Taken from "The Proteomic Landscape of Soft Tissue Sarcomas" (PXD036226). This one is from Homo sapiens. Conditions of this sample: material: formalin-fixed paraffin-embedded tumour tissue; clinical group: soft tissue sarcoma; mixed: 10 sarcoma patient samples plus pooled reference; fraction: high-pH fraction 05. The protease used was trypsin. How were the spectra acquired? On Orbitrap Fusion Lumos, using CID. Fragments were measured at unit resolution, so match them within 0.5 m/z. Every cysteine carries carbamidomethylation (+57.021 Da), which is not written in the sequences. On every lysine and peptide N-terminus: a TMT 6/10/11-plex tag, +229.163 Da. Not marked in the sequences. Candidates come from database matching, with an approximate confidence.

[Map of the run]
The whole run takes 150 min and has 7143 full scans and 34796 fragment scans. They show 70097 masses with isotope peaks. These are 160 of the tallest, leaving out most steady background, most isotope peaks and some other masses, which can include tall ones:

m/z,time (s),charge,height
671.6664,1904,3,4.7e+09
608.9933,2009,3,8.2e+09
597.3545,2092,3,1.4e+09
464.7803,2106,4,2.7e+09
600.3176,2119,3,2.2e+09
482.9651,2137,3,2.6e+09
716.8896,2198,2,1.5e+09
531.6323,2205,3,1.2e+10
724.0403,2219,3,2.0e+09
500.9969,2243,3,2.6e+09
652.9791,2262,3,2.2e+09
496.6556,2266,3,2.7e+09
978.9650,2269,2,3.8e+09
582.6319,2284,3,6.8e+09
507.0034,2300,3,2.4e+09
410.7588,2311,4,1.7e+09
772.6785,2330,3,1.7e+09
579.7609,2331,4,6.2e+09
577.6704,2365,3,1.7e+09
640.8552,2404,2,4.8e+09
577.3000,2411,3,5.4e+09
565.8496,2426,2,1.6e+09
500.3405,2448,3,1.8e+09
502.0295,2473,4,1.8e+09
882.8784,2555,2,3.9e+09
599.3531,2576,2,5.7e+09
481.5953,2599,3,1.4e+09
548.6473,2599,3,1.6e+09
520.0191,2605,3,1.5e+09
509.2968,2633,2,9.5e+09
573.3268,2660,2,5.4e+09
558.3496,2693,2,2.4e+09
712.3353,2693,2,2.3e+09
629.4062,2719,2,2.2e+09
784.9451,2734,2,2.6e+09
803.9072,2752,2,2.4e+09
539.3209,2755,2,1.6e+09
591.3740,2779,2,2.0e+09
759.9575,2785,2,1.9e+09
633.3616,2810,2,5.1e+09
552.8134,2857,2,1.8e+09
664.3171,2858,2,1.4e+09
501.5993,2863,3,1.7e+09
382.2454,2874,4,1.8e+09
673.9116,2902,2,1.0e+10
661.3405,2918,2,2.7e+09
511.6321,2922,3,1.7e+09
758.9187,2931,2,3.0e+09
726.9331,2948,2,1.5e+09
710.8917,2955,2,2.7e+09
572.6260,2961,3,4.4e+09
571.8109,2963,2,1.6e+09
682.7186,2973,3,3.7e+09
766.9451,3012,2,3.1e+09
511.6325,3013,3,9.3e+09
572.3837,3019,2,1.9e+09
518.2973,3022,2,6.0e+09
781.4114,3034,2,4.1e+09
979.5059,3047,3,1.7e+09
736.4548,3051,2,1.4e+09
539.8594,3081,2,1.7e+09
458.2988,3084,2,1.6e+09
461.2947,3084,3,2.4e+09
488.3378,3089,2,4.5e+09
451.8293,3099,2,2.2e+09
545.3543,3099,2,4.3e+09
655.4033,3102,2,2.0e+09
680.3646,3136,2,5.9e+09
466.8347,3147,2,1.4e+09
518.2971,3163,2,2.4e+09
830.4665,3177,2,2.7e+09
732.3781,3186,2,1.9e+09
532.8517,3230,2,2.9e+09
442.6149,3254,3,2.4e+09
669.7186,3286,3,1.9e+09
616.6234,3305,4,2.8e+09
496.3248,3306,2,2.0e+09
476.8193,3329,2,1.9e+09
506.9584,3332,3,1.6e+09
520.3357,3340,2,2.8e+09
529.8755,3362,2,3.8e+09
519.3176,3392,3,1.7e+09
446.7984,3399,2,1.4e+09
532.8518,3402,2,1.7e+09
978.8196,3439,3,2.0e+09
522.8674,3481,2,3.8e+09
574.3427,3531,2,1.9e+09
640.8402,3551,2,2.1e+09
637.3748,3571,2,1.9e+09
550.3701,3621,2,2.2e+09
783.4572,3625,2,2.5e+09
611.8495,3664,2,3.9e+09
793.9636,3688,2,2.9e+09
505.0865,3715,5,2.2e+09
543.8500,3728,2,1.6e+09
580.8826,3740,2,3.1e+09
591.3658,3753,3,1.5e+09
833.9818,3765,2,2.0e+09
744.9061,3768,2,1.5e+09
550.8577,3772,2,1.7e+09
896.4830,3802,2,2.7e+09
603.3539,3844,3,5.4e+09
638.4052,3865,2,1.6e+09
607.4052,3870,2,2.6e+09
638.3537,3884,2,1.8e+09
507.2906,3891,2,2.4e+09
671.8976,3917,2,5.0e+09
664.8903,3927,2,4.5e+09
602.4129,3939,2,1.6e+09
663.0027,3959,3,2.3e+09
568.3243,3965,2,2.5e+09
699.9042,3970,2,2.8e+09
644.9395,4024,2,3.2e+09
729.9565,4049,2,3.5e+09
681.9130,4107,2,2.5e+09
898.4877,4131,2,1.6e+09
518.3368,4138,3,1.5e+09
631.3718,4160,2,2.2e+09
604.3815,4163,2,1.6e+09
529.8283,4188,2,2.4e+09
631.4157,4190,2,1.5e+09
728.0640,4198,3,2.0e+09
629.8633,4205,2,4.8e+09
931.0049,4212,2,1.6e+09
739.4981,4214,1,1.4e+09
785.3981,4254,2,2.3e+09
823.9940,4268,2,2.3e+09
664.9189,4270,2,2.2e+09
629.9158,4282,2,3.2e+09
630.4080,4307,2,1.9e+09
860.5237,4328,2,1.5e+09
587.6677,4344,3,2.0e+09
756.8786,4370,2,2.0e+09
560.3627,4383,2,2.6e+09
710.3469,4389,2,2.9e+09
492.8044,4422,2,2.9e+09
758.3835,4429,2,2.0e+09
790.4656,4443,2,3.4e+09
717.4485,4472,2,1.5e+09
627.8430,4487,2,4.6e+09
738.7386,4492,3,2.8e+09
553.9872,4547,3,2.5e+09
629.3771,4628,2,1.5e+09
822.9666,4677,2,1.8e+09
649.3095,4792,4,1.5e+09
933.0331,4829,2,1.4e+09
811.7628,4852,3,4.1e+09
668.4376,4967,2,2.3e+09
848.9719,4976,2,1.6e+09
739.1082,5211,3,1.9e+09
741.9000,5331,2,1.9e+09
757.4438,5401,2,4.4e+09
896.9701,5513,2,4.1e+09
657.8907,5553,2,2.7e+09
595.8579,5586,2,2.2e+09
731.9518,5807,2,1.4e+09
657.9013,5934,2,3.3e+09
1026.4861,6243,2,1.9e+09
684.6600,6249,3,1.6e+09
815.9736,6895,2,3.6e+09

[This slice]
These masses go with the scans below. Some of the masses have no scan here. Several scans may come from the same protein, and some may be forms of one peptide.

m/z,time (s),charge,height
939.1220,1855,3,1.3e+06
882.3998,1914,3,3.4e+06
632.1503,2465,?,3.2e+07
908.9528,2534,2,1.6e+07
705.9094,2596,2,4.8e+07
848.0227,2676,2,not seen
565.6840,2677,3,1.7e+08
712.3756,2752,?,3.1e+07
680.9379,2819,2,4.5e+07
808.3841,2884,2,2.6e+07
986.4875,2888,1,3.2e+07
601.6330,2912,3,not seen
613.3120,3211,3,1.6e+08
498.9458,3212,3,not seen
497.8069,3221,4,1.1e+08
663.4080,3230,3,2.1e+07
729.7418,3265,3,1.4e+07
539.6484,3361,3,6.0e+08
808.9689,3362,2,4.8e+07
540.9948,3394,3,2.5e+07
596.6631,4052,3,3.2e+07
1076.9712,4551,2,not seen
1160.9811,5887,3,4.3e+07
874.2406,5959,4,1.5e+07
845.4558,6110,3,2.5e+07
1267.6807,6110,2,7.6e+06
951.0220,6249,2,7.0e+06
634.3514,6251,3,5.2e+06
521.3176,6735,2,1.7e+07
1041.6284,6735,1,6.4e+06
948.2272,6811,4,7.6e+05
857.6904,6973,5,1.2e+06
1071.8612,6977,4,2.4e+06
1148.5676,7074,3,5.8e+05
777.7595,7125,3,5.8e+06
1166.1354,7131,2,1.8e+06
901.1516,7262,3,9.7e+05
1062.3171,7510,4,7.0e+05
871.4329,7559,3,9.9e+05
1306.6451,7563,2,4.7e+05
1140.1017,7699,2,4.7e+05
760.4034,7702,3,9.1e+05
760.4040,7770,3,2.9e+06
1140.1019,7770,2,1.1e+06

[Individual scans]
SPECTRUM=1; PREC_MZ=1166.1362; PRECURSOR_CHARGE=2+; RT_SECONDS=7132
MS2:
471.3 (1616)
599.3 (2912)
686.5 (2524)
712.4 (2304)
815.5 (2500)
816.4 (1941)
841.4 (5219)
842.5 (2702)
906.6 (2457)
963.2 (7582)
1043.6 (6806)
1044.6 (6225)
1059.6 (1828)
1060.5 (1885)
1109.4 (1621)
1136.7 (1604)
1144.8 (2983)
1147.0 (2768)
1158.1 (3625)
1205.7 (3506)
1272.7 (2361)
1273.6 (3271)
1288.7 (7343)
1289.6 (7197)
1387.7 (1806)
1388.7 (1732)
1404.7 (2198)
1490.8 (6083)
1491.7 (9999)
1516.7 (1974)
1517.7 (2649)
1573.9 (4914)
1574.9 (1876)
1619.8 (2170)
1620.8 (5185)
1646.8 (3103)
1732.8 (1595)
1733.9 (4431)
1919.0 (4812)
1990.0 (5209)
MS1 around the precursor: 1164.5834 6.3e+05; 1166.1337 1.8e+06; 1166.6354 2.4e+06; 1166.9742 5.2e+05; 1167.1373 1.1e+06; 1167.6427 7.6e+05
Peaks accounted for:
- 471.3: b3+
- 599.3: b4+
- 686.5: y6+
- 712.4: b5+
- 815.5: y7+
- 841.4: b6+
- 842.5: b6+ isotope
- 1043.6: y9+
- 1059.6: b8+
- 1272.7: y11+
- 1288.7: b10+
- 1289.6: b10+ isotope
- 1387.7: b11+
- 1388.7: b11+ isotope
- 1490.8: y13+
- 1516.7: b12+
- 1619.8: y14+
- 1732.8: y15+
Leading candidate: LAGQLESMNDVEELTALLR
Estimated probability: 0.99

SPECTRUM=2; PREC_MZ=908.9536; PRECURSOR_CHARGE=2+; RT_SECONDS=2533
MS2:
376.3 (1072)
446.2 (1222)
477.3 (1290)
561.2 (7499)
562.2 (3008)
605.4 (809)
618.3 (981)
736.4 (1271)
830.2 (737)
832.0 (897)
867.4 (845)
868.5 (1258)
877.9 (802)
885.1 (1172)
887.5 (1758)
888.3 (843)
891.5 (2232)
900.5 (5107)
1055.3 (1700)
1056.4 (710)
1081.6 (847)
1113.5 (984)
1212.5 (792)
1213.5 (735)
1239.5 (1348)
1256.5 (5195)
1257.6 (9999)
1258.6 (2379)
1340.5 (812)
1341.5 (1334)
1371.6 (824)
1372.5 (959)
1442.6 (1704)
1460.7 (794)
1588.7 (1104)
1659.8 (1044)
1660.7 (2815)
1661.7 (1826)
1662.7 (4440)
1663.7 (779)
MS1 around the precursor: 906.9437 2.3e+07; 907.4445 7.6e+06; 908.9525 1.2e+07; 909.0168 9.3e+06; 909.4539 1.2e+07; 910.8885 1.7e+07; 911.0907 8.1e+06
Peaks accounted for:
- 376.3: y1+
- 446.2: b2+
- 477.3: y2+
- 561.2: b3+
- 562.2: b3+ isotope
- 605.4: y3+
- 618.3: b4+
- 736.4: y4+
- 867.4: y5+
- 1081.6: b9+
- 1212.5: b10+
- 1213.5: b10+ isotope
- 1239.5: y10-NH3+
- 1256.5: y10+
- 1340.5: b11+
- 1371.6: y11+
Leading candidate: SEN(deam)GSGSTMMQTK
Estimated probability: 0.98

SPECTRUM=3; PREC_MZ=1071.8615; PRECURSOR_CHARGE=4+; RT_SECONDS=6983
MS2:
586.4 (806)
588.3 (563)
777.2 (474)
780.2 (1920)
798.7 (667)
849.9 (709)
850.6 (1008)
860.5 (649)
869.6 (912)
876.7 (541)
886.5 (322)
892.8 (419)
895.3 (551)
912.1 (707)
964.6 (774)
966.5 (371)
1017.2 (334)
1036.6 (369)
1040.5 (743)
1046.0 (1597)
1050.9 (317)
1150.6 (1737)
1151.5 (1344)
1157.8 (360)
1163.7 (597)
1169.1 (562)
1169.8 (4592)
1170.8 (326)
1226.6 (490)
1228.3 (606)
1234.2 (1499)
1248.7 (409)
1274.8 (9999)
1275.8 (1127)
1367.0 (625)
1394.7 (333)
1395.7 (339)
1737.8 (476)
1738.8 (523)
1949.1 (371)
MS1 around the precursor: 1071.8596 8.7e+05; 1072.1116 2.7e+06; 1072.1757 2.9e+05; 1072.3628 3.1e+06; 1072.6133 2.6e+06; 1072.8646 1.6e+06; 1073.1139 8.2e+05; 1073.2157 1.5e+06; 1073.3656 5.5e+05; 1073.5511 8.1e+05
Peaks accounted for:
- 586.4: y3+
- 780.2: y19+++
- 798.7: y5+
- 849.9: y21+++
- 869.6: b15++
- 892.8: y22+++
- 895.3: y14++
- 1046.0: y27+++
- 1150.6: b9+
- 1151.5: b9+ isotope
- 1248.7: b22++
- 1367.0: y23++
- 1394.7: b11+
- 1395.7: b11+ isotope
- 1737.8: b15+
- 1738.8: b15+ isotope
Leading candidate: LSSSFGNLDPFGTGQPLPPLQIPQQTAQHSIVLPLK
Estimated probability: 0.90

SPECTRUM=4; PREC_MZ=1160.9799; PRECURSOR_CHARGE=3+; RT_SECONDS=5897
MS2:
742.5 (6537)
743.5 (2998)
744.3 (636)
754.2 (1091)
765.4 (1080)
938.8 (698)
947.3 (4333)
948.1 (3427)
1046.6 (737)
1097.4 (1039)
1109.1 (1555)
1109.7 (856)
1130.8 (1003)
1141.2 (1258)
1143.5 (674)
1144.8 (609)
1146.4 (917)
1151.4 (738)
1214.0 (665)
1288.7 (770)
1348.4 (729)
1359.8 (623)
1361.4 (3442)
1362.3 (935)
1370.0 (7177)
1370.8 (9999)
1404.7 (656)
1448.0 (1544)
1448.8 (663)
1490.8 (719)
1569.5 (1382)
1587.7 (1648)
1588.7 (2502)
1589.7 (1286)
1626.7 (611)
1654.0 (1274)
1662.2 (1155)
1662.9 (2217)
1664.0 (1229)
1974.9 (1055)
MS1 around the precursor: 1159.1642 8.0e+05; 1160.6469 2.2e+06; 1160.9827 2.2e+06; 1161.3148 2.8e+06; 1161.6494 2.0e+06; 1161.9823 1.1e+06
Peaks accounted for:
- 742.5: y4+
- 743.5: y4+ isotope
- 754.2: y11++
- 947.3: y14++
- 1046.6: b9+
- 1288.7: b11+
- 1359.8: b12+
- 1370.0: b24++
- 1587.7: b14+
Leading candidate: DGNASGTTLLEALDCILPPTRPTDKPLR as its M+1 isotope
Estimated probability: 0.35
Other possibilities: other 0.65

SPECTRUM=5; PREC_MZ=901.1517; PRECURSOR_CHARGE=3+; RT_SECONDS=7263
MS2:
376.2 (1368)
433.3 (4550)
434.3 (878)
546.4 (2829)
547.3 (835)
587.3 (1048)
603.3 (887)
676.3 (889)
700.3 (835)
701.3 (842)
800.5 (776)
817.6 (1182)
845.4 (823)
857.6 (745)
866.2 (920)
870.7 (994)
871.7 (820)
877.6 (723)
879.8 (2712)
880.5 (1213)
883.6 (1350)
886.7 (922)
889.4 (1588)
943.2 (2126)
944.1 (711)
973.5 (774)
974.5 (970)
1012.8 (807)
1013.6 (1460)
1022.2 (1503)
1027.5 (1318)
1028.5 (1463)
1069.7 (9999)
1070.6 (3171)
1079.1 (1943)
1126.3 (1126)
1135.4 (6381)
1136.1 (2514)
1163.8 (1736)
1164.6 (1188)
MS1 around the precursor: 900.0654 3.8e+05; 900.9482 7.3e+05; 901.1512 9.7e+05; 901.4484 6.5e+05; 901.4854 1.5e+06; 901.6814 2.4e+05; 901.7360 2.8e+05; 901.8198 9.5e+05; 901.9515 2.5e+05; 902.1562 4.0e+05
Peaks accounted for:
- 376.2: y1+
- 433.3: y2+
- 434.3: y2+ isotope
- 546.4: y3+
- 547.3: y3+ isotope
- 676.3: b4+
- 800.5: y6-NH3+
- 817.6: y6+
- 880.5: b6+
- 943.2: b14++
- 1013.6: y16++
- 1022.2: b16++
- 1027.5: b7+
- 1069.7: b17-H2O++ or y17++
- 1126.3: b18-H2O++
- 1135.4: b18++
- 1163.8: b19++
Leading candidate: DFAIFGFDEDLQQEGTLLGK
Estimated probability: 0.90

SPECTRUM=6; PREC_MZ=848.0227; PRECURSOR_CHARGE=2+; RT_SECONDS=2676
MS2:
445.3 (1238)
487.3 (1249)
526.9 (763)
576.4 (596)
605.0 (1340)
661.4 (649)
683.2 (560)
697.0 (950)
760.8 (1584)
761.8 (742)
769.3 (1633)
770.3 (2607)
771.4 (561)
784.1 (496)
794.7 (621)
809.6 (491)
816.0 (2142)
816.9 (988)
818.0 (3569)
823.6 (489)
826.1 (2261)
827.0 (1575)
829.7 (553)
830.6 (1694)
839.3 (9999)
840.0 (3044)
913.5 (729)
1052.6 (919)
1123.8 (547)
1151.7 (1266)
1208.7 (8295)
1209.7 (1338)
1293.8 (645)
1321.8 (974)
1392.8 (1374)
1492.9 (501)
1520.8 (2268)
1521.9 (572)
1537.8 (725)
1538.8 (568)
Peaks accounted for:
- 487.3: y4+ or b2+
- 526.9: b9++
- 576.4: b10++
- 605.0: y13++ or b11++
- 661.4: b12++
- 697.0: b13++
- 839.3: parent-H2O++
- 840.0: parent-NH3++
- 913.5: y10+
- 1052.6: b9+
- 1123.8: a10+
- 1151.7: b10+
- 1208.7: y13+
- 1209.7: y13+ isotope
- 1293.8: a12+
- 1321.8: b12+
- 1392.8: b13+
- 1492.9: a14+
- 1520.8: b14+
- 1521.9: b14+ isotope
Leading candidate: TRPVVAAGAVGLAQR
Estimated probability: 0.99

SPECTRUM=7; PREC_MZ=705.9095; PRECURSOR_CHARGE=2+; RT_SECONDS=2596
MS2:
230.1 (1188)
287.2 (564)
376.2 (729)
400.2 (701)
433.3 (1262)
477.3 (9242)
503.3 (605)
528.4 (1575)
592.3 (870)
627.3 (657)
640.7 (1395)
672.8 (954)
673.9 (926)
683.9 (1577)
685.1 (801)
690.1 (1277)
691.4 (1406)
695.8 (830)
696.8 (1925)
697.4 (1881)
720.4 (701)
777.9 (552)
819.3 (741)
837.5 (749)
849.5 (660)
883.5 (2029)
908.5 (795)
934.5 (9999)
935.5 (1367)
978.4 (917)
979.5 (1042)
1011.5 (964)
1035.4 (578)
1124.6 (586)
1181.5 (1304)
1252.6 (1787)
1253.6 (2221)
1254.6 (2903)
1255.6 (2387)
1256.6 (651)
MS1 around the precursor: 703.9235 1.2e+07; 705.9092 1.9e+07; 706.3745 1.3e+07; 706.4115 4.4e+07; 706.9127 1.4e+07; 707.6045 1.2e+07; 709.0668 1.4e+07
Peaks accounted for:
- 376.2: y1+
- 433.3: y2+
- 503.3: b3+
- 690.1: y4+
- 696.8: parent-H2O++
- 819.3: y5-H2O+
- 837.5: y5+
- 849.5: b6+
- 908.5: y6+
- 978.4: b7+
- 979.5: y7+
- 1035.4: b8+
Leading candidate: TTAAFQQ(deam)GK
Estimated probability: 0.85
Other possibilities: other 0.15

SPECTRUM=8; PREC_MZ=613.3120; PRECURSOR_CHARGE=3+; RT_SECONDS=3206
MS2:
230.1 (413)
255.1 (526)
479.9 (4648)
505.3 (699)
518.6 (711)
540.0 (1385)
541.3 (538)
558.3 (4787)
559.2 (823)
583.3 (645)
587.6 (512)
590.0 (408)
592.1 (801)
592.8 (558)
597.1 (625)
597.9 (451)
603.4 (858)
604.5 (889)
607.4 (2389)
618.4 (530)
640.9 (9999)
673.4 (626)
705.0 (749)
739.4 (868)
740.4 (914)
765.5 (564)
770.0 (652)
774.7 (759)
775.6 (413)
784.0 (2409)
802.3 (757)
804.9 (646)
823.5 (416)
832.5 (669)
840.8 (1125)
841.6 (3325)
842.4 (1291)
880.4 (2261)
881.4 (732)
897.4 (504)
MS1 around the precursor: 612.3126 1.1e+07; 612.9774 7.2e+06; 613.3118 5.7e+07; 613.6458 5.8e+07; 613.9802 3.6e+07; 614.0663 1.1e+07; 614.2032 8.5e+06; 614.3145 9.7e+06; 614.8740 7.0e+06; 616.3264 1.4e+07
Peaks accounted for:
- 255.1: y2-NH3+
- 479.9: y8++
- 505.3: b3+
- 541.3: y5-NH3+
- 558.3: y5+
- 559.2: y5+ isotope
- 583.3: b8++
- 607.4: parent-H2O+++
- 618.4: b4+
- 640.9: b9++
- 673.4: y6+
- 705.0: b10++
- 739.4: y13++
- 740.4: b11++
- 765.5: b5+
- 784.0: b12++
- 802.3: y7+
- 832.5: b13++
- 880.4: b6+
- 881.4: b6+ isotope
Leading candidate: MGSIFDREDQASPR
Estimated probability: 0.99

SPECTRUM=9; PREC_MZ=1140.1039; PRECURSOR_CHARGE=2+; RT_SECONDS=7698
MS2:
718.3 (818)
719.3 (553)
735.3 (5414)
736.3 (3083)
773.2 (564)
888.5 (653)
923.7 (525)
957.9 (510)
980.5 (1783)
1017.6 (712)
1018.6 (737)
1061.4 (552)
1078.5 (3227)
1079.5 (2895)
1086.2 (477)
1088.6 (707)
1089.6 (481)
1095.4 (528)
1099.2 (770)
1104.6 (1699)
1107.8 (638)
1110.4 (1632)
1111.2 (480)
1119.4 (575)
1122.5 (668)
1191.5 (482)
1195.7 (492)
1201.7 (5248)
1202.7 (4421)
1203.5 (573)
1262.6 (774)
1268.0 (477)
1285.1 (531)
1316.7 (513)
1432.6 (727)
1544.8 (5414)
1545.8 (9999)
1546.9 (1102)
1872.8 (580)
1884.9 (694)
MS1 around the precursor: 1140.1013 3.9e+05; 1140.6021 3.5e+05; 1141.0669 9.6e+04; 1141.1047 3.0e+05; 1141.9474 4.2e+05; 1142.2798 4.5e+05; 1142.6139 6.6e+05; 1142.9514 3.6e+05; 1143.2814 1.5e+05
Peaks accounted for:
- 718.3: y7-NH3+
- 735.3: y7+
- 736.3: y7+ isotope
- 888.5: b6+
- 1017.6: b7+
- 1061.4: y10-NH3+
- 1078.5: y10+
- 1088.6: b8+
- 1089.6: b8+ isotope
- 1191.5: y11+
- 1201.7: b9+
- 1202.7: b9+ isotope
- 1262.6: y12+
- 1316.7: b10+
- 1544.8: b12+
Leading candidate: QFLQAAEAIDDIPFGITSN
Estimated probability: 0.90

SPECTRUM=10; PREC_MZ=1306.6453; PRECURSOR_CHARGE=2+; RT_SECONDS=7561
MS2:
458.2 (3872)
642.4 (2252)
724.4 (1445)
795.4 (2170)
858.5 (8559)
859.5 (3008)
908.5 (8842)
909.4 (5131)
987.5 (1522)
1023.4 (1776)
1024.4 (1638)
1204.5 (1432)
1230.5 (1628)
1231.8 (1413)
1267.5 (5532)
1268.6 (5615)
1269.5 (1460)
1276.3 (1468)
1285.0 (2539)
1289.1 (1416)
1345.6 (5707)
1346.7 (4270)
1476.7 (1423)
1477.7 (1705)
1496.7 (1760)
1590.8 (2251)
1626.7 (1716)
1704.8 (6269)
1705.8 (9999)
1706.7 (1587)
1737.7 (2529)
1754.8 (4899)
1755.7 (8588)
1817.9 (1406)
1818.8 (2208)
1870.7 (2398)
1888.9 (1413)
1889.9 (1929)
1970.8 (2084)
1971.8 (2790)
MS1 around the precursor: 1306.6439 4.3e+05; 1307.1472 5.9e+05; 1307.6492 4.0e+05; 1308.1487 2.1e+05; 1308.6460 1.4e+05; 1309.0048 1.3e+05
Peaks accounted for:
- 458.2: b2+
- 642.4: b4+
- 724.4: y6+
- 795.4: y7+
- 858.5: b6+
- 859.5: b6+ isotope
- 908.5: y8+
- 909.4: y8+ isotope
- 987.5: b7+
- 1023.4: y9+
- 1230.5: b9+
- 1267.5: y11+
- 1345.6: b10+
- 1346.7: b10+ isotope
- 1476.7: b11+
- 1496.7: y13+
- 1704.8: b13+
- 1737.7: y15-NH3+
- 1754.8: y15+
- 1817.9: b14+
- 1888.9: b15+
- 1889.9: b15+ isotope
- 1970.8: y17+
- 1971.8: y17+ isotope
Leading candidate: LDAITDEENDMLDLAYGLTDR
Estimated probability: 0.99

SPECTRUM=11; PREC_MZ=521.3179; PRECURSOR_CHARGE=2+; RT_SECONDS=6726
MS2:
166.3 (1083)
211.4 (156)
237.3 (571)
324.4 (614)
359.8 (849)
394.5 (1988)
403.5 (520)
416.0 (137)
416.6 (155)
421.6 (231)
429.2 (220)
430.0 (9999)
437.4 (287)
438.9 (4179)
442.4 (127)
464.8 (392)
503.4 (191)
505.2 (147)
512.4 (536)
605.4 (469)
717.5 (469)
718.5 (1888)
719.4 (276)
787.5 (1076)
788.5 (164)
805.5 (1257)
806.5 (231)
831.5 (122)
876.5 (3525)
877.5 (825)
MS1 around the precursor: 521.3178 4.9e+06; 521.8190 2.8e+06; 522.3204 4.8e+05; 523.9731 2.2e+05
Peaks accounted for:
- 166.3: y1+
- 237.3: y2+
- 324.4: y3+
- 437.4: y4+
- 512.4: parent-H2O++
- 605.4: b3+
- 718.5: b4+
- 719.4: b4+ isotope
- 787.5: b5-H2O+
- 788.5: b5-H2O+ isotope
- 805.5: b5+
- 806.5: b5+ isotope
- 876.5: b6+
- 877.5: b6+ isotope
Leading candidate: VLYLSAF
Estimated probability: 0.99

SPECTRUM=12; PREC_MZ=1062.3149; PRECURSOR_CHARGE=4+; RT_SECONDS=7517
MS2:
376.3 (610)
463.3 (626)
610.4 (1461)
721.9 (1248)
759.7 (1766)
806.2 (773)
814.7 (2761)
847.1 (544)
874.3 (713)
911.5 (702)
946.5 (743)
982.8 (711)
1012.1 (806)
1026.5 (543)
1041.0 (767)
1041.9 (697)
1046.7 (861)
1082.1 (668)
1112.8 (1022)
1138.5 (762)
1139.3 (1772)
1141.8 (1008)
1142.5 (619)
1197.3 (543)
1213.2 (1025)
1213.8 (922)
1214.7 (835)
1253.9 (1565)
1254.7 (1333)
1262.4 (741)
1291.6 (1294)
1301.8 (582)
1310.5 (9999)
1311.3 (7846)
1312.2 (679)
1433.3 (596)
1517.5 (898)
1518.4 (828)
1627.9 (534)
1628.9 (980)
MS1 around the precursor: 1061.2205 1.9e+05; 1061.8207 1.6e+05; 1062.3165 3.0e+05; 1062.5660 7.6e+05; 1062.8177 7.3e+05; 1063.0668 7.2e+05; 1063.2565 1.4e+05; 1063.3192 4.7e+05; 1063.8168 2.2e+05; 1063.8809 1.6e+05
Peaks accounted for: no assignments
Leading candidate: not identified

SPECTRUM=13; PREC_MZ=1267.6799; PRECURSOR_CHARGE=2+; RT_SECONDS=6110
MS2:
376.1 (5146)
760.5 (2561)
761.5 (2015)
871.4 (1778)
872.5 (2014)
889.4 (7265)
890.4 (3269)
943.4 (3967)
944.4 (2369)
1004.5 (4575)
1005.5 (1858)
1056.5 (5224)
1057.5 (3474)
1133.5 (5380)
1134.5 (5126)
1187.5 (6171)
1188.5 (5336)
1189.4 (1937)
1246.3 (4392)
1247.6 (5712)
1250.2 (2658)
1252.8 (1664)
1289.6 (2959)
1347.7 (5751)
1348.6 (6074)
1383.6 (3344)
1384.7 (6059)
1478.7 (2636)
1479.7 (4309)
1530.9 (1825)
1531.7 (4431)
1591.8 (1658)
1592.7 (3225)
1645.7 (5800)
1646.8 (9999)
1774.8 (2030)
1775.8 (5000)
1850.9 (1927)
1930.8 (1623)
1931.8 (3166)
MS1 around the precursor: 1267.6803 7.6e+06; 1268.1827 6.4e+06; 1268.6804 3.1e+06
Peaks accounted for:
- 376.1: y1+
- 760.5: y5+
- 871.4: y6-H2O+
- 872.5: y6-NH3+
- 889.4: y6+
- 890.4: y6+ isotope
- 943.4: b7+
- 944.4: b7+ isotope
- 1004.5: y7+
- 1005.5: y7+ isotope
- 1056.5: b8+
- 1057.5: b8+ isotope
- 1133.5: y8+
- 1187.5: b9+
- 1188.5: b9+ isotope
- 1347.7: y10+
- 1348.6: y10+ isotope
- 1383.6: b11-H2O+
- 1478.7: y11+
- 1530.9: b12+
- 1591.8: y12+
- 1645.7: b13+
- 1774.8: b14+
- 1930.8: b16+
Leading candidate: SPLSAEELMTIEDEGVLDK
Estimated probability: 0.99

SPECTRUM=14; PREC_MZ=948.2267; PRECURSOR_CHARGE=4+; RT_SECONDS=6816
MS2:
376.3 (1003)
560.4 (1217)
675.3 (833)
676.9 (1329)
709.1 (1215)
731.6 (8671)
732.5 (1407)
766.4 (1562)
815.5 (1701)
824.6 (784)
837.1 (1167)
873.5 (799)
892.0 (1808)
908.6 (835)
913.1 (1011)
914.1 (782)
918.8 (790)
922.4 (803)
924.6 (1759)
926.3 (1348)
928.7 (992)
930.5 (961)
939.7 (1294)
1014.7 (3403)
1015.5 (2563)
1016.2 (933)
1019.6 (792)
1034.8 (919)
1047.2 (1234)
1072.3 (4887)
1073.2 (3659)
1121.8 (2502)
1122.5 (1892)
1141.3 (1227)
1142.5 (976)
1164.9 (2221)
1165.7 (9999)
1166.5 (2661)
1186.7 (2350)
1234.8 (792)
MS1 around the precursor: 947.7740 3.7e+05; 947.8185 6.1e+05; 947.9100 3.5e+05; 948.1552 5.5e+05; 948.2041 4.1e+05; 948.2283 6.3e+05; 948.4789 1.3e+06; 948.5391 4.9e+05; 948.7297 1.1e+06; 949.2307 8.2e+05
Peaks accounted for:
- 376.3: y1+
- 676.9: y16+++
- 731.6: b11++
- 824.6: b13++
- 930.5: b15++
- 1014.7: y16++
- 1072.3: y17++
- 1121.8: y18++
- 1122.5: b19-H2O++
- 1164.9: y19++
- 1234.8: b9+
Leading candidate: SLDFNTLVDNISVDPETGDLWVGCHPN(deam)GMK
Estimated probability: 0.75
Other possibilities: other 0.25

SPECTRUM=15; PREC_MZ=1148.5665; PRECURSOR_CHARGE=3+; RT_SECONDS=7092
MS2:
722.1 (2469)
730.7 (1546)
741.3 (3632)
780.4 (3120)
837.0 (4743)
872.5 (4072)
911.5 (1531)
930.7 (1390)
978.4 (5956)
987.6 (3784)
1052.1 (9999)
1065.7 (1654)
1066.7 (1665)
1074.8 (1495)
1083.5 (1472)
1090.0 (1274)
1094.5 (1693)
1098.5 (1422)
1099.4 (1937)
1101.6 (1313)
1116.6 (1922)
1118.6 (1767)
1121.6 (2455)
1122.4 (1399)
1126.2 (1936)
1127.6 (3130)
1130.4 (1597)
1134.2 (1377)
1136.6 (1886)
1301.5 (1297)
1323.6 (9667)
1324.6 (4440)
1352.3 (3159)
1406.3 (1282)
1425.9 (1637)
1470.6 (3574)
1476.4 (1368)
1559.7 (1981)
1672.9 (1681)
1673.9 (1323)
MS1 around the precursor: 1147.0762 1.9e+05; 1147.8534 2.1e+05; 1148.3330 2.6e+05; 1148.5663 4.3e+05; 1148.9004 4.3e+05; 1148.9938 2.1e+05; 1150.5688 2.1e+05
Peaks accounted for:
- 741.3: y6+
- 780.4: b12++
- 837.0: b13++
- 872.5: b14++
- 911.5: y8+
- 978.4: b16-H2O++
- 987.6: b16++
- 1052.1: b17-H2O++
- 1099.4: y20++
- 1323.6: y12+
- 1324.6: y12+ isotope
- 1352.3: b23++
- 1425.9: b24++
- 1470.6: y13+
- 1476.4: b25++
- 1559.7: b12+
- 1672.9: b13+
- 1673.9: b13+ isotope
Leading candidate: STAEPEEICTLVIAETFPEDAGIFTCSAR
Estimated probability: 0.90

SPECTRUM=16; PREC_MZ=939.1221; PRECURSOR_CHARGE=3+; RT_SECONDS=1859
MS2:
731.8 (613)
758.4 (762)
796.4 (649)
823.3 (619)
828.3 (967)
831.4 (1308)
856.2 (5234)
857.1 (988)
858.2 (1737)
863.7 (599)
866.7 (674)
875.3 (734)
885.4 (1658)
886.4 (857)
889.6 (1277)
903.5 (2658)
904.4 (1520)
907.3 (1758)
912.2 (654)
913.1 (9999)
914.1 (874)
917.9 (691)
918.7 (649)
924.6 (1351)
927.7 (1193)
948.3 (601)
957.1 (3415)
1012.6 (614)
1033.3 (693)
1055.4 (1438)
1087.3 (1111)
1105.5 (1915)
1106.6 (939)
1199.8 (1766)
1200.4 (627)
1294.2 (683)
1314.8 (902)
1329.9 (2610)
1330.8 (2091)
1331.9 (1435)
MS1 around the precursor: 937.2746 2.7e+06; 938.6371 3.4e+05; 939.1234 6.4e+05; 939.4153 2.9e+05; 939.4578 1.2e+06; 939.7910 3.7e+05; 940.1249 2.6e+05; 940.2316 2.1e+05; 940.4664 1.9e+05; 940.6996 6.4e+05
Peaks accounted for:
- 731.8: b10++
- 796.4: b11++
- 856.2: y15++
- 885.4: b7-H2O+
- 886.4: b7-H2O+ isotope
- 889.6: b13++
- 903.5: b7+
- 904.4: b7+ isotope
- 913.1: y16++
- 917.9: b14++
- 957.1: y17++
- 1105.5: b9+
- 1106.6: b9+ isotope
- 1199.8: y22++ or b20++
Leading candidate: STPESGDSDKESVGSSSTSNEGGR
Estimated probability: 0.90

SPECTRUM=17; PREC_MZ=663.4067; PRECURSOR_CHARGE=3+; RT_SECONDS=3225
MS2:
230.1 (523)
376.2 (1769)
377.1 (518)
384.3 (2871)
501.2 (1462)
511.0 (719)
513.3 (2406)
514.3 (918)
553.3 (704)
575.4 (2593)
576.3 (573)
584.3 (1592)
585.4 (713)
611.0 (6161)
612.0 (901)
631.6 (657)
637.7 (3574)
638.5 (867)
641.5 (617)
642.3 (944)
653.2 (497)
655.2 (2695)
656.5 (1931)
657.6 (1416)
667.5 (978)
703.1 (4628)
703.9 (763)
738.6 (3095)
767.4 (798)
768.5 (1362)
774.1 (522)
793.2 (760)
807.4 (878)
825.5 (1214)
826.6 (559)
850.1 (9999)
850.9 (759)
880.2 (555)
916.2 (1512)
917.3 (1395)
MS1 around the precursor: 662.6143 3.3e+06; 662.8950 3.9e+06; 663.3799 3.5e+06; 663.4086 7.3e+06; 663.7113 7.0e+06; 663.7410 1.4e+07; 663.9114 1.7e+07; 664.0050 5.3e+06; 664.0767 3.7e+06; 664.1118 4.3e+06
Peaks accounted for:
- 376.2: y1+
- 377.1: y1+ isotope
- 513.3: y2+
- 514.3: y2+ isotope
- 575.4: b6++
- 584.3: y3+
- 585.4: y3+ isotope
- 611.0: b7++
- 656.5: b2-H2O+
- 667.5: b8++
- 703.1: b9++
- 738.6: b10++
- 768.5: y5+
- 807.4: b11++
Leading candidate: KSNFAE(me)ALAAHK
Estimated probability: 0.70
Other possibilities: other 0.30

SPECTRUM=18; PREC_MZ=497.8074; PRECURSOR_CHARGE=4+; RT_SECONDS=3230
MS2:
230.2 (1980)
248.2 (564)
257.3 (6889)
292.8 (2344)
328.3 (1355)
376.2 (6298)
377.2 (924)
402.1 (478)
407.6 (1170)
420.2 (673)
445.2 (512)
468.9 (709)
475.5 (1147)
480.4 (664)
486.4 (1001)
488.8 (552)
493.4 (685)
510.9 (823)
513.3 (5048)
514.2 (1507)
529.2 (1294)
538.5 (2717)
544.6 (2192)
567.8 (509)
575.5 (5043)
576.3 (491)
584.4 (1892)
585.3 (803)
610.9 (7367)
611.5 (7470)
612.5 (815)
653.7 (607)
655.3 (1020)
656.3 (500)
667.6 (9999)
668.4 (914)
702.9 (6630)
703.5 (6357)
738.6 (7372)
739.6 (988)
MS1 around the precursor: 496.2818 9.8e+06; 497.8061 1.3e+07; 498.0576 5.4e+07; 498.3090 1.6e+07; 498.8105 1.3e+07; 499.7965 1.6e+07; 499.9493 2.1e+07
Peaks accounted for: no assignments
Leading candidate: unidentified

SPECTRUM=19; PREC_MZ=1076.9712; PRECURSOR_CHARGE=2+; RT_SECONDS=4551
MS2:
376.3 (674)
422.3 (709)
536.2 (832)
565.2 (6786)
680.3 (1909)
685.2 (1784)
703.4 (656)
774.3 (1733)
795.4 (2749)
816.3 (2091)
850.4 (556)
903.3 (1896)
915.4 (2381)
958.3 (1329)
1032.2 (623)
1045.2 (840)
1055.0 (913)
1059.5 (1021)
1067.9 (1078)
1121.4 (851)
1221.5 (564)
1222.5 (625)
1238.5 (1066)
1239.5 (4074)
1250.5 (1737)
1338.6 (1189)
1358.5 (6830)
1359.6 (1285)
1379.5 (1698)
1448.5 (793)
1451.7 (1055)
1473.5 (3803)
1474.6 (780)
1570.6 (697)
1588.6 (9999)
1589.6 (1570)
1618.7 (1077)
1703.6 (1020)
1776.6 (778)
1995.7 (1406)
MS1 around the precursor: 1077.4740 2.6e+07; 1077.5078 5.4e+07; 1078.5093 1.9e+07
Peaks accounted for:
- 422.3: a2+
- 565.2: b3+
- 680.3: b4+
- 774.3: y6+
- 795.4: b5+
- 903.3: y7+
- 958.3: b6+
- 1032.2: y8+
- 1067.9: parent-H2O++
- 1121.4: b7+
- 1222.5: a8+
- 1250.5: b8+
- 1358.5: y10+
- 1359.6: y10+ isotope
- 1379.5: b9+
- 1448.5: b10-H2O+
- 1473.5: y11+
- 1474.6: y11+ isotope
- 1570.6: y12-H2O+
- 1588.6: y12+
- 1589.6: y12+ isotope
- 1703.6: y13+
- 1776.6: b12+
Leading candidate: GYN(deam)DDYYEESYFTTR
Estimated probability: 0.99

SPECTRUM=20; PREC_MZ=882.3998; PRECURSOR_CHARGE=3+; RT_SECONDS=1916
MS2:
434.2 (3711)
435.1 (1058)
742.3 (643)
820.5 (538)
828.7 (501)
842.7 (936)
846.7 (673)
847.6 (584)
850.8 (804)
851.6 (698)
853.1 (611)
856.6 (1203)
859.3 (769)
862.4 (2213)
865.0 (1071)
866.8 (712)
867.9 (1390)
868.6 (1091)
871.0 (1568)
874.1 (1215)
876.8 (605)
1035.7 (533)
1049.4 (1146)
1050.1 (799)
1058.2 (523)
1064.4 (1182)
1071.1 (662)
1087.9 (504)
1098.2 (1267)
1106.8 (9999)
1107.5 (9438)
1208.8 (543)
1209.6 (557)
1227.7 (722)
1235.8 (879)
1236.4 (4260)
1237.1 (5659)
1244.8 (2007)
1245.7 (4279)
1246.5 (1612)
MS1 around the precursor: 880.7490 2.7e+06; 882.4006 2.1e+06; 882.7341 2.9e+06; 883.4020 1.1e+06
Peaks accounted for:
- 434.2: y4+
- 435.1: y4+ isotope
- 742.3: b8-H2O+
- 859.3: b9+
- 1049.4: b26++
- 1050.1: y26-H2O++
- 1106.8: b27++
- 1236.4: b30++
- 1245.7: b15+
- 1246.5: b15+ isotope
Leading candidate: GGGAGGSSVGTGGGGTGGVGGGAGSEDSGDR and a sodium ion in place of a proton (+21.982 Da), position not fixed by the fragments
Estimated probability: 0.40
Other possibilities: other 0.60

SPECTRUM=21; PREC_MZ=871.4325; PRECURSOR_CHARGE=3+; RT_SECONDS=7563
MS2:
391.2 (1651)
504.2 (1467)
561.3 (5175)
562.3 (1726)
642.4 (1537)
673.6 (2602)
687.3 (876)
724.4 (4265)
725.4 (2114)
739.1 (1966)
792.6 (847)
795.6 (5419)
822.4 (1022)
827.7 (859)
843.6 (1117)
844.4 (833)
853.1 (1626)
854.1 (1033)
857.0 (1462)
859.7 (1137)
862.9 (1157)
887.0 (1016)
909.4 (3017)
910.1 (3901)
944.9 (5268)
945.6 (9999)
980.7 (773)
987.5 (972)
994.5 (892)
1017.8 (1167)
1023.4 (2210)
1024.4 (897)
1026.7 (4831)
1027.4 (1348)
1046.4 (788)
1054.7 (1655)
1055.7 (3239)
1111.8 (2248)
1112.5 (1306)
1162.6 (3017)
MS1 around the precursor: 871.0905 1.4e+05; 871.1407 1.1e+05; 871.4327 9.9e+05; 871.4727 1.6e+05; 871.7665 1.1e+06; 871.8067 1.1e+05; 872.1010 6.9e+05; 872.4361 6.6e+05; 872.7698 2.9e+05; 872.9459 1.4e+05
Same neutral mass as scan 10, at another charge and at about the same time. The peaks in common include scan 10's b4+, b7+, y6+ and y9+.
Peaks accounted for:
- 391.2: y3+
- 504.2: y4+
- 561.3: y5+
- 562.3: y5+ isotope
- 642.4: b4+
- 673.6: b10++
- 724.4: y6+
- 725.4: y6+ isotope
- 739.1: b11++
- 795.6: b12++
- 853.1: b13++
- 909.4: b14++
- 944.9: b15++
- 987.5: b7+
- 1023.4: y9+
- 1024.4: y9+ isotope
- 1026.7: b16++
- 1111.8: b18++
Leading candidate: LDAITDEENDMLDLAYGLTDR
Estimated probability: 0.90

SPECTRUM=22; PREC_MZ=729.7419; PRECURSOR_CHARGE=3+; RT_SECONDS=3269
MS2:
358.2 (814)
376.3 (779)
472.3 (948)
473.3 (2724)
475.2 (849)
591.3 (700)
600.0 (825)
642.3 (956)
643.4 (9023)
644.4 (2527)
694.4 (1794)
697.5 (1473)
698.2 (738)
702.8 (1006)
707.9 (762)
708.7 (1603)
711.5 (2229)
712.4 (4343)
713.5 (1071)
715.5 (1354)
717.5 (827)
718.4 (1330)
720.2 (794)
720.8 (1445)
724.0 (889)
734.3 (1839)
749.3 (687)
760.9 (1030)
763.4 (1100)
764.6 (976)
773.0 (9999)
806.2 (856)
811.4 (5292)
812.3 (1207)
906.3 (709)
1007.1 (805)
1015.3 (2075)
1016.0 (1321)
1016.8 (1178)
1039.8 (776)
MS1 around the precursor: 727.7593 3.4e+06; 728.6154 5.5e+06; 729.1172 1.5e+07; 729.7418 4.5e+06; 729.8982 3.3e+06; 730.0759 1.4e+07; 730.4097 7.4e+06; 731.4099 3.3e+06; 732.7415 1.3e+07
Peaks accounted for:
- 358.2: b1+
- 376.3: y1+
- 472.3: b2+
- 473.3: y2+
- 600.0: y10++
- 642.3: b9-H2O++
- 643.4: y4+
- 644.4: y4+ isotope
- 715.5: b11++
- 724.0: parent-H2O+++
- 734.3: b4+
- 773.0: b12++
- 811.4: y6-H2O+
- 812.3: y6-H2O+ isotope
Leading candidate: QNFDVRPQSGAN(deam)GLPK
Estimated probability: 0.95

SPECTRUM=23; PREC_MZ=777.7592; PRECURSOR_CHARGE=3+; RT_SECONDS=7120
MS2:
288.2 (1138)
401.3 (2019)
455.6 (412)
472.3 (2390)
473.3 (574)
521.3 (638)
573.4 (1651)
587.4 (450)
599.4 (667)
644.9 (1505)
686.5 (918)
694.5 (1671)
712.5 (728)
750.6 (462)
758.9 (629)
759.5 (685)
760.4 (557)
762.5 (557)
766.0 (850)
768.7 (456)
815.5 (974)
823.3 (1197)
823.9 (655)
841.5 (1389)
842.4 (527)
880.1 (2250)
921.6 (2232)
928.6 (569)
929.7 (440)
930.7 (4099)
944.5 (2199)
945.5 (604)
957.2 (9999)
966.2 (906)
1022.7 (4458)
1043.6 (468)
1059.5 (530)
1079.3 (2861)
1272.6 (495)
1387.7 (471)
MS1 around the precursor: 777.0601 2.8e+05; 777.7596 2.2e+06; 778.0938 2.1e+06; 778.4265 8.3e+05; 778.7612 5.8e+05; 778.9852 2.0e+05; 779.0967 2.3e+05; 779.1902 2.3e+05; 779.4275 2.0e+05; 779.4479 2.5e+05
Same neutral mass as scan 1, at another charge and at about the same time. Shared peaks include that scan's b5+, b6+, b8+, b11+, y6+, y7+, y9+ and y11+.
Peaks accounted for:
- 288.2: y2+
- 401.3: y3+
- 472.3: y4+
- 473.3: y4+ isotope
- 573.4: y5+
- 587.4: b9++
- 599.4: b4+
- 644.9: b10++
- 686.5: y6+
- 694.5: b11++ or b5-H2O+
- 712.5: b5+
- 758.9: b12++
- 815.5: y7+
- 823.3: b13++
- 841.5: b6+
- 842.4: b6+ isotope
- 880.1: b14++
- 921.6: b15-H2O++
- 928.6: b7+
- 930.7: b15++
- 944.5: y8+
- 945.5: y8+ isotope
- 957.2: b16-H2O++
- 966.2: b16++
- 1022.7: b17++
- 1043.6: y9+
- 1059.5: b8+
- 1079.3: b18++
- 1272.6: y11+
- 1387.7: b11+
Leading candidate: LAGQLESMNDVEELTALLR
Estimated probability: 0.99

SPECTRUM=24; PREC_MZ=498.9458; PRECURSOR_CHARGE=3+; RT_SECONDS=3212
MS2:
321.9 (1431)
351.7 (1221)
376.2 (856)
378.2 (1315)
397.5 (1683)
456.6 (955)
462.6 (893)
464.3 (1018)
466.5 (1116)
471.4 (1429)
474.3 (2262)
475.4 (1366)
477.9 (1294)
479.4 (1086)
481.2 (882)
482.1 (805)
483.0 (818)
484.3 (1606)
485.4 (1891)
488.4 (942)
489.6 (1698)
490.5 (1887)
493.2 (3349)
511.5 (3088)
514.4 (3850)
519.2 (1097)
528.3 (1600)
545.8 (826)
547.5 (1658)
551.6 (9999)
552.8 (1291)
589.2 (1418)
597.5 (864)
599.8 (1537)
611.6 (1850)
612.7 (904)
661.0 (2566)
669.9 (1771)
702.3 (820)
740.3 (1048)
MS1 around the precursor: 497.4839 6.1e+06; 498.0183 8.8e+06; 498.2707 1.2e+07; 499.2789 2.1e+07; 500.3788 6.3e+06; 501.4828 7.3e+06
Peaks accounted for:
- 351.7: y6++
- 397.5: b4++
- 474.3: y4+
- 484.3: b2-NH3+
- 493.2: parent-H2O+++
- 511.5: b6++
- 611.6: b8++
- 661.0: b9++
- 702.3: y6+
Leading candidate: DRYEIN(deam)SLVR
Estimated probability: 0.95

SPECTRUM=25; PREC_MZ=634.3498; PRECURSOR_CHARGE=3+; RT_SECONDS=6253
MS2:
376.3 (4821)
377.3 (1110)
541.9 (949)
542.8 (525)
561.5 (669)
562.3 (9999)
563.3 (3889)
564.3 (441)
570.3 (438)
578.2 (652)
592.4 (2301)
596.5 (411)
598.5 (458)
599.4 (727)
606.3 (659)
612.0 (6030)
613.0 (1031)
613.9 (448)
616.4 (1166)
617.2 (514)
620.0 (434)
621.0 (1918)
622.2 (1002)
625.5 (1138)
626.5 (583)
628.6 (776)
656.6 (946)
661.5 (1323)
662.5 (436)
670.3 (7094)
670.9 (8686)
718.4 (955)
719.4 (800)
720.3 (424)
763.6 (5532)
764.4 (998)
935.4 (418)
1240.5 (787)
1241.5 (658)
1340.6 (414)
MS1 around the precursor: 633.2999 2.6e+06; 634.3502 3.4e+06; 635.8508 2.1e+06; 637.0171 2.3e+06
Peaks accounted for:
- 376.3: y1+
- 377.3: y1+ isotope
- 541.9: b8++
- 562.3: y2+
- 563.3: y2+ isotope
- 592.4: b9++
- 612.0: b10-H2O++
- 621.0: b10++
- 628.6: parent-H2O+++
- 656.6: y9-H2O++
- 661.5: y3+ or b11-H2O++
- 670.3: b11++
- 718.4: y4+
- 763.6: b12++
- 935.4: b7+
- 1240.5: b10+
- 1241.5: b10+ isotope
Leading candidate: AGVN(deam)FSEFTGVWK
Estimated probability: 0.90

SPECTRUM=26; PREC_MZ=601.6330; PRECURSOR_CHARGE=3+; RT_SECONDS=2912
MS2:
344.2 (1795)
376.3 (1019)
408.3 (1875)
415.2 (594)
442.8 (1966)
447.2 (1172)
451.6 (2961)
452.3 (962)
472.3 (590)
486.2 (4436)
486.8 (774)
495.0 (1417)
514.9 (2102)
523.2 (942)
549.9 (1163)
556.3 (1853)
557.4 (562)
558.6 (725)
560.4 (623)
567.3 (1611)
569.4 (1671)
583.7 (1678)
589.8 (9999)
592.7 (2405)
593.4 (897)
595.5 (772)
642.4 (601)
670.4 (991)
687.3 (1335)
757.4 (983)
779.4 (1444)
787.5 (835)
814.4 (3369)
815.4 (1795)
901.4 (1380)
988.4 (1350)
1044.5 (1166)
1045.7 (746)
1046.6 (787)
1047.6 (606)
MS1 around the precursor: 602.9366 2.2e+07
Peaks accounted for:
- 344.2: b5++
- 451.6: b7++ or y8++
- 495.0: y9++
- 514.9: b9-H2O++
- 523.2: y4+
- 549.9: y10-H2O++
- 556.3: b4+
- 557.4: b4+ isotope
- 567.3: b10++
- 670.4: y5+
- 687.3: b5+
- 757.4: y6+
- 779.4: b13++
- 814.4: y7+
- 901.4: y8+
- 988.4: y9+
- 1046.6: b9+
- 1047.6: b9+ isotope
Leading candidate: SAPAMQSSGSFNYAR
Estimated probability: 0.99

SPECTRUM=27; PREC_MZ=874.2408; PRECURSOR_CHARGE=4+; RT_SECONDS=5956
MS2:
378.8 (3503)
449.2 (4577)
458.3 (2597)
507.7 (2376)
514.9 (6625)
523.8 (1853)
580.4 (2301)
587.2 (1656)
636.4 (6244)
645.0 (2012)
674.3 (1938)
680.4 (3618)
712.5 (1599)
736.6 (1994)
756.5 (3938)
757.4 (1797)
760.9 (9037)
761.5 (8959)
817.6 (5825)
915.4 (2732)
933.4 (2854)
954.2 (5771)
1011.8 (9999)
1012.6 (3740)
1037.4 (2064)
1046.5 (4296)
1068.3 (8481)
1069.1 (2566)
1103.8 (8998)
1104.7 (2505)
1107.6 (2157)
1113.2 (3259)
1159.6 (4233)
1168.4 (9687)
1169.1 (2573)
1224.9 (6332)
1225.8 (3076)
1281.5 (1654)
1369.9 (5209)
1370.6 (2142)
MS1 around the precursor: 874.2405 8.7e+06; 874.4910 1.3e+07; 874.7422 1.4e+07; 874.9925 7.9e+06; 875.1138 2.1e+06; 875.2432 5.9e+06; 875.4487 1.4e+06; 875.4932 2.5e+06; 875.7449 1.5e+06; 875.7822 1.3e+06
Peaks accounted for: no assignments
Leading candidate: none found

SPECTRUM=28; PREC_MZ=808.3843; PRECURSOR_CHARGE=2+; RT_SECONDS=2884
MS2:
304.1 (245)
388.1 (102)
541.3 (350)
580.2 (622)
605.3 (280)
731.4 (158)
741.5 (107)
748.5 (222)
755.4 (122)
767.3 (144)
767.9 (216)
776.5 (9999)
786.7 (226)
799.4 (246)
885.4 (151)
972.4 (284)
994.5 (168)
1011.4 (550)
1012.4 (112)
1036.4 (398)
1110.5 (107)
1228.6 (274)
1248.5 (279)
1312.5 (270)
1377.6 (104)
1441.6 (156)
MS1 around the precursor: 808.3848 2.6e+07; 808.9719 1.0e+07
Peaks accounted for:
- 304.1: y2+
- 580.2: y4+
- 605.3: b3+
- 799.4: parent-H2O++
- 1011.4: y8+
- 1012.4: y8+ isotope
- 1036.4: b7+
- 1312.5: b9+
- 1441.6: b10+
Leading candidate: M(ox)LDQSTDFEER
Estimated probability: 0.90

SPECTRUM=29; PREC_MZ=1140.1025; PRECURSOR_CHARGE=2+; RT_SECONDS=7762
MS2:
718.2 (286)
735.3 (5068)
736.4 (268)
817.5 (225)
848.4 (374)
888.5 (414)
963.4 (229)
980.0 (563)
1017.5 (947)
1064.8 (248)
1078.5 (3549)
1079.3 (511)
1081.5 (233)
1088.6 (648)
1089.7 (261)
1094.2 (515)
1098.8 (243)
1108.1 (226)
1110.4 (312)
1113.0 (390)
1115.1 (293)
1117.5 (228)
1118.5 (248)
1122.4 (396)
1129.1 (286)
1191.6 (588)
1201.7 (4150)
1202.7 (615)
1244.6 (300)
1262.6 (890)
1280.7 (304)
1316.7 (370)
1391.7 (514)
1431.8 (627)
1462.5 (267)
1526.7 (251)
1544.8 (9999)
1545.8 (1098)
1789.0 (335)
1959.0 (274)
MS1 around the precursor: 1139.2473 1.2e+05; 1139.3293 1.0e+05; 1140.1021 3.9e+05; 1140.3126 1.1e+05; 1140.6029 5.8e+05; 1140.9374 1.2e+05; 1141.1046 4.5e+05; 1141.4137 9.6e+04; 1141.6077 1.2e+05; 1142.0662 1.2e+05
The same precursor as scan 9. The peaks in common include scan 9's b8+, b9+, b10+, b12+, y7+, y10+, y11+ and y12+.
Peaks accounted for:
- 735.3: y7+
- 736.4: y7+ isotope
- 817.5: b5+
- 848.4: y8+
- 888.5: b6+
- 963.4: y9+
- 1017.5: b7+
- 1078.5: y10+
- 1088.6: b8+
- 1089.7: b8+ isotope
- 1191.6: y11+
- 1201.7: b9+
- 1202.7: b9+ isotope
- 1244.6: y12-H2O+
- 1262.6: y12+
- 1316.7: b10+
- 1391.7: y13+
- 1431.8: b11+
- 1526.7: b12-H2O+
- 1544.8: b12+
- 1545.8: b12+ isotope
- 1789.0: b14+
- 1959.0: b16+
Leading candidate: QFLQAAEAIDDIPFGITSN
Estimated probability: 0.99

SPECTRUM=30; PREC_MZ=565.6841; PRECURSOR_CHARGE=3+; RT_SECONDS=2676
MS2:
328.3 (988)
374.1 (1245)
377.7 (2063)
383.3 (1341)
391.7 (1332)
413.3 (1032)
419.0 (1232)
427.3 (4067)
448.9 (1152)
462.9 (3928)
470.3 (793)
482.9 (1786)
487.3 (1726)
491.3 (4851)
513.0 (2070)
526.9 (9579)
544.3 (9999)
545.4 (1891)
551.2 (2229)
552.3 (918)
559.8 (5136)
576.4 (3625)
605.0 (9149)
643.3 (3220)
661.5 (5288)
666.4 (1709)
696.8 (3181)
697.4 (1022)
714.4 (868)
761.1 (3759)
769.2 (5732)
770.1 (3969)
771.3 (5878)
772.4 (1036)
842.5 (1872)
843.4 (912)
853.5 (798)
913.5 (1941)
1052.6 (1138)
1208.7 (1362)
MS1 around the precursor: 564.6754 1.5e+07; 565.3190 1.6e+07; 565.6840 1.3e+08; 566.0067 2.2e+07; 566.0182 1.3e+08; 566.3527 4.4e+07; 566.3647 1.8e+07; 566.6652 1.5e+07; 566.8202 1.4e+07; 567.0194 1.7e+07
The same neutral mass as scan 6, at another charge and at about the same time. The peaks in common include that scan's b9+, b9++, b10++, b12++, b13++ and y10+.
Peaks accounted for:
- 374.1: y3+
- 391.7: b5++
- 427.3: b6++
- 462.9: b7++
- 487.3: y4+ or b2+
- 491.3: b8++
- 526.9: b9++
- 544.3: y5+
- 545.4: y5+ isotope
- 559.8: parent-H2O+++
- 576.4: b10++
- 605.0: y13++ or b11++
- 643.3: y6+
- 661.5: b12++
- 666.4: b4-NH3+
- 696.8: b13++
- 714.4: y7+
- 761.1: b14++
- 771.3: y8+
- 772.4: y8+ isotope
- 842.5: y9+
- 843.4: y9+ isotope
- 853.5: b6+
- 913.5: y10+
- 1052.6: b9+
- 1208.7: y13+ or b11+
Leading candidate: TRPVVAAGAVGLAQR
Estimated probability: 0.99

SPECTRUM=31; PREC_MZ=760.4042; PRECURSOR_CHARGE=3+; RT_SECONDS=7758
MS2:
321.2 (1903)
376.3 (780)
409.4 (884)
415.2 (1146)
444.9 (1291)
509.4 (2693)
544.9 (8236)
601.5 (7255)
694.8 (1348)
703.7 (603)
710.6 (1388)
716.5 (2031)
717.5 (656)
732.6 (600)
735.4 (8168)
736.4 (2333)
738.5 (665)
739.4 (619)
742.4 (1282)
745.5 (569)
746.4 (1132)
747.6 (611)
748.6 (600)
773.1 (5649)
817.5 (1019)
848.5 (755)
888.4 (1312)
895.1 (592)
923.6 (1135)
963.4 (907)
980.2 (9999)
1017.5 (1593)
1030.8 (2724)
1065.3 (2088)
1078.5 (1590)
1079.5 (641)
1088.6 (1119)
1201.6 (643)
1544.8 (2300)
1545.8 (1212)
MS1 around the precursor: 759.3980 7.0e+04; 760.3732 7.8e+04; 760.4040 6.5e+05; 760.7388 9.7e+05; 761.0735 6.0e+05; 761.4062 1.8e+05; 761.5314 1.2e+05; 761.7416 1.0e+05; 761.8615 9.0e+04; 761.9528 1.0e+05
Same neutral mass as scan 29, in a different charge state and at about the same time. The peaks in common include that scan's b7+, b8+, b9+, b12+, y7+, y8+, y9+ and y10+.
Peaks accounted for:
- 321.2: y3+
- 409.4: b5++
- 444.9: b6++
- 509.4: b7++
- 544.9: b8++
- 601.5: b9++
- 716.5: b11++
- 735.4: y7+
- 736.4: y7+ isotope
- 746.4: b4+
- 747.6: b4+ isotope
- 773.1: b12++
- 817.5: b5+
- 848.5: y8+
- 888.4: b6+
- 895.1: b14++
- 923.6: b15++
- 963.4: y9+
- 980.2: b16++
- 1017.5: b7+
- 1030.8: b17++
- 1065.3: b18-H2O++
- 1078.5: y10+
- 1079.5: y10+ isotope
- 1088.6: b8+
- 1201.6: b9+
- 1544.8: b12+
- 1545.8: b12+ isotope
Leading candidate: QFLQAAEAIDDIPFGITSN
Estimated probability: 0.99

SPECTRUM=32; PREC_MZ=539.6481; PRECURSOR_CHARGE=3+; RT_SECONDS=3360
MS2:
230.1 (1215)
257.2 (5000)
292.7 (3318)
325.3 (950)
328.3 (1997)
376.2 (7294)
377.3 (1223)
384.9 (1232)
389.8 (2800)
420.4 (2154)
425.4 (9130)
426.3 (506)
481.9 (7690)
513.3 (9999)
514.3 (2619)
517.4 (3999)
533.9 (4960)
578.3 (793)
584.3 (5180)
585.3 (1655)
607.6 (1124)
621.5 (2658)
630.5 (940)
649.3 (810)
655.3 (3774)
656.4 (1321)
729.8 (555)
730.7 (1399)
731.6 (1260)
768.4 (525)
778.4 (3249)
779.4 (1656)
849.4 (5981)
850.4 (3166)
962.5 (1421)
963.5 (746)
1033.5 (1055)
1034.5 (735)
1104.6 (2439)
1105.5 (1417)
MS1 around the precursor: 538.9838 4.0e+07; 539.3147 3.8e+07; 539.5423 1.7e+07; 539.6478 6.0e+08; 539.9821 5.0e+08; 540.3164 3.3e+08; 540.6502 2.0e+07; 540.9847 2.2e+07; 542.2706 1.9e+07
Peaks accounted for:
- 257.2: y2++ or y5+++
- 292.7: y3++
- 325.3: b4++
- 328.3: y4++
- 376.2: y1+
- 377.3: y1+ isotope
- 384.9: y5++
- 389.8: b5++
- 420.4: y6++
- 425.4: b6++
- 481.9: b7++
- 513.3: y2+
- 514.3: y2+ isotope
- 517.4: b8++
- 533.9: parent-H2O+++
- 578.3: b3+
- 584.3: y3+
- 585.3: y3+ isotope
- 621.5: b10++
- 649.3: b4+
- 655.3: y4+
- 656.4: y4+ isotope
- 768.4: y5+
- 778.4: b5+
- 779.4: b5+ isotope
- 849.4: b6+
- 850.4: b6+ isotope
- 962.5: b7+
- 963.5: b7+ isotope
- 1033.5: b8+
- 1034.5: b8+ isotope
- 1104.6: b9+
- 1105.5: b9+ isotope
Leading candidate: SNFAEALAAHK
Estimated probability: 0.99

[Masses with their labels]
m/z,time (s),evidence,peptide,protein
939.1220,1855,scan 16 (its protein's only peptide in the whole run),STPESGDSDKESVGSSSTSNEGGR,OTUD7B (rests on one peptide)
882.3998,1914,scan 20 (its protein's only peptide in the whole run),GGGAGGSSVGTGGGGTGGVGGGAGSEDSGDR with a sodium ion in place of a proton (+21.982 Da); the site is not settled (only a guess),"RING1, if the peptide is right (rests on one peptide)"
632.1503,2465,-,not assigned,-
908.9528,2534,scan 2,SEN(deam)GSGSTMMQTK,SMTN
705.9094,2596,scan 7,TTAAFQQ(deam)GK,SNRPC
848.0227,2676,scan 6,TRPVVAAGAVGLAQR,ACADM
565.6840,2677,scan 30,TRPVVAAGAVGLAQR,ACADM
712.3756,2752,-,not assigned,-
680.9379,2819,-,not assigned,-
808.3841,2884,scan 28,M(ox)LDQSTDFEER,SMTN
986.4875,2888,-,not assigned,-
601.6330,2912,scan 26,SAPAMQSSGSFNYAR,PALLD
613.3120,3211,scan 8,MGSIFDREDQASPR,SMTN
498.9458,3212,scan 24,DRYEIN(deam)SLVR,ACAN
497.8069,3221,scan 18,not assigned,-
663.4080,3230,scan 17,KSNFAE(me)ALAAHK (uncertain),"P4HB, if the peptide is right"
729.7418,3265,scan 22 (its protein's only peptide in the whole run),QNFDVRPQSGAN(deam)GLPK,ARLN (rests on one peptide)
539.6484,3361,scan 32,SNFAEALAAHK,P4HB
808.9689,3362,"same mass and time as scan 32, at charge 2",SNFAEALAAHK,P4HB
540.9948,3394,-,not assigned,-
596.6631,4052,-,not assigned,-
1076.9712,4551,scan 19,GYN(deam)DDYYEESYFTTR,EMD
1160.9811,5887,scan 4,DGNASGTTLLEALDCILPPTRPTDKPLR as its M+1 isotope (only a guess),"EEF1A1 (or a close relative), if the peptide is right"
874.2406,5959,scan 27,not assigned,-
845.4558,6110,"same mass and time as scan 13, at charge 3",SPLSAEELMTIEDEGVLDK,SMTN
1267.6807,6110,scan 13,SPLSAEELMTIEDEGVLDK,SMTN
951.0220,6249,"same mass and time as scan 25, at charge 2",AGVN(deam)FSEFTGVWK,PDCD6
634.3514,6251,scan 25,AGVN(deam)FSEFTGVWK,PDCD6
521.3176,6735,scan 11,VLYLSAF,THY1
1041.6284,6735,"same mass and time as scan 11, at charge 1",VLYLSAF,THY1
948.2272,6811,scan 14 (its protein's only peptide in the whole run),SLDFNTLVDNISVDPETGDLWVGCHPN(deam)GMK (uncertain),"PON1, if the peptide is right (rests on one peptide)"
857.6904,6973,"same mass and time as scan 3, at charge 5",LSSSFGNLDPFGTGQPLPPLQIPQQTAQHSIVLPLK,SEC31A
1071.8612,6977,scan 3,LSSSFGNLDPFGTGQPLPPLQIPQQTAQHSIVLPLK,SEC31A
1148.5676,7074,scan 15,STAEPEEICTLVIAETFPEDAGIFTCSAR,PALLD
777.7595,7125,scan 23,LAGQLESMNDVEELTALLR,SMTN
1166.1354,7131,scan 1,LAGQLESMNDVEELTALLR,SMTN
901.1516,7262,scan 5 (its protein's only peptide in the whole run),DFAIFGFDEDLQQEGTLLGK,SUN2 (rests on one peptide)
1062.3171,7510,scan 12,not assigned,-
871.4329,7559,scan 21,LDAITDEENDMLDLAYGLTDR,FDX1
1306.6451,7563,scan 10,LDAITDEENDMLDLAYGLTDR,FDX1
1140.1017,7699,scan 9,QFLQAAEAIDDIPFGITSN,P4HB
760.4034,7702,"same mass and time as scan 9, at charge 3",QFLQAAEAIDDIPFGITSN,P4HB
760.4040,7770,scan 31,QFLQAAEAIDDIPFGITSN,P4HB
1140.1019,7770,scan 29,QFLQAAEAIDDIPFGITSN,P4HB

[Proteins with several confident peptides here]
- Scans 1, 2, 8, 13, 23 and 28: 5 peptides of Smoothelin (SMTN, P53814). These scans cover residues 82-100, 576-605, 695-707 and 718-731 of its 917 residues.
- Scans 9, 29, 31 and 32: 2 peptides of Protein disulfide-isomerase (P4HB, P07237). These scans cover residues 32-42 and 171-189 of its 508 residues. Scan 17 may belong here too.
- Scans 15 and 26: 2 peptides of Palladin (PALLD, Q8WX93). These scans cover residues 496-524 and 719-733 of its 1383 residues.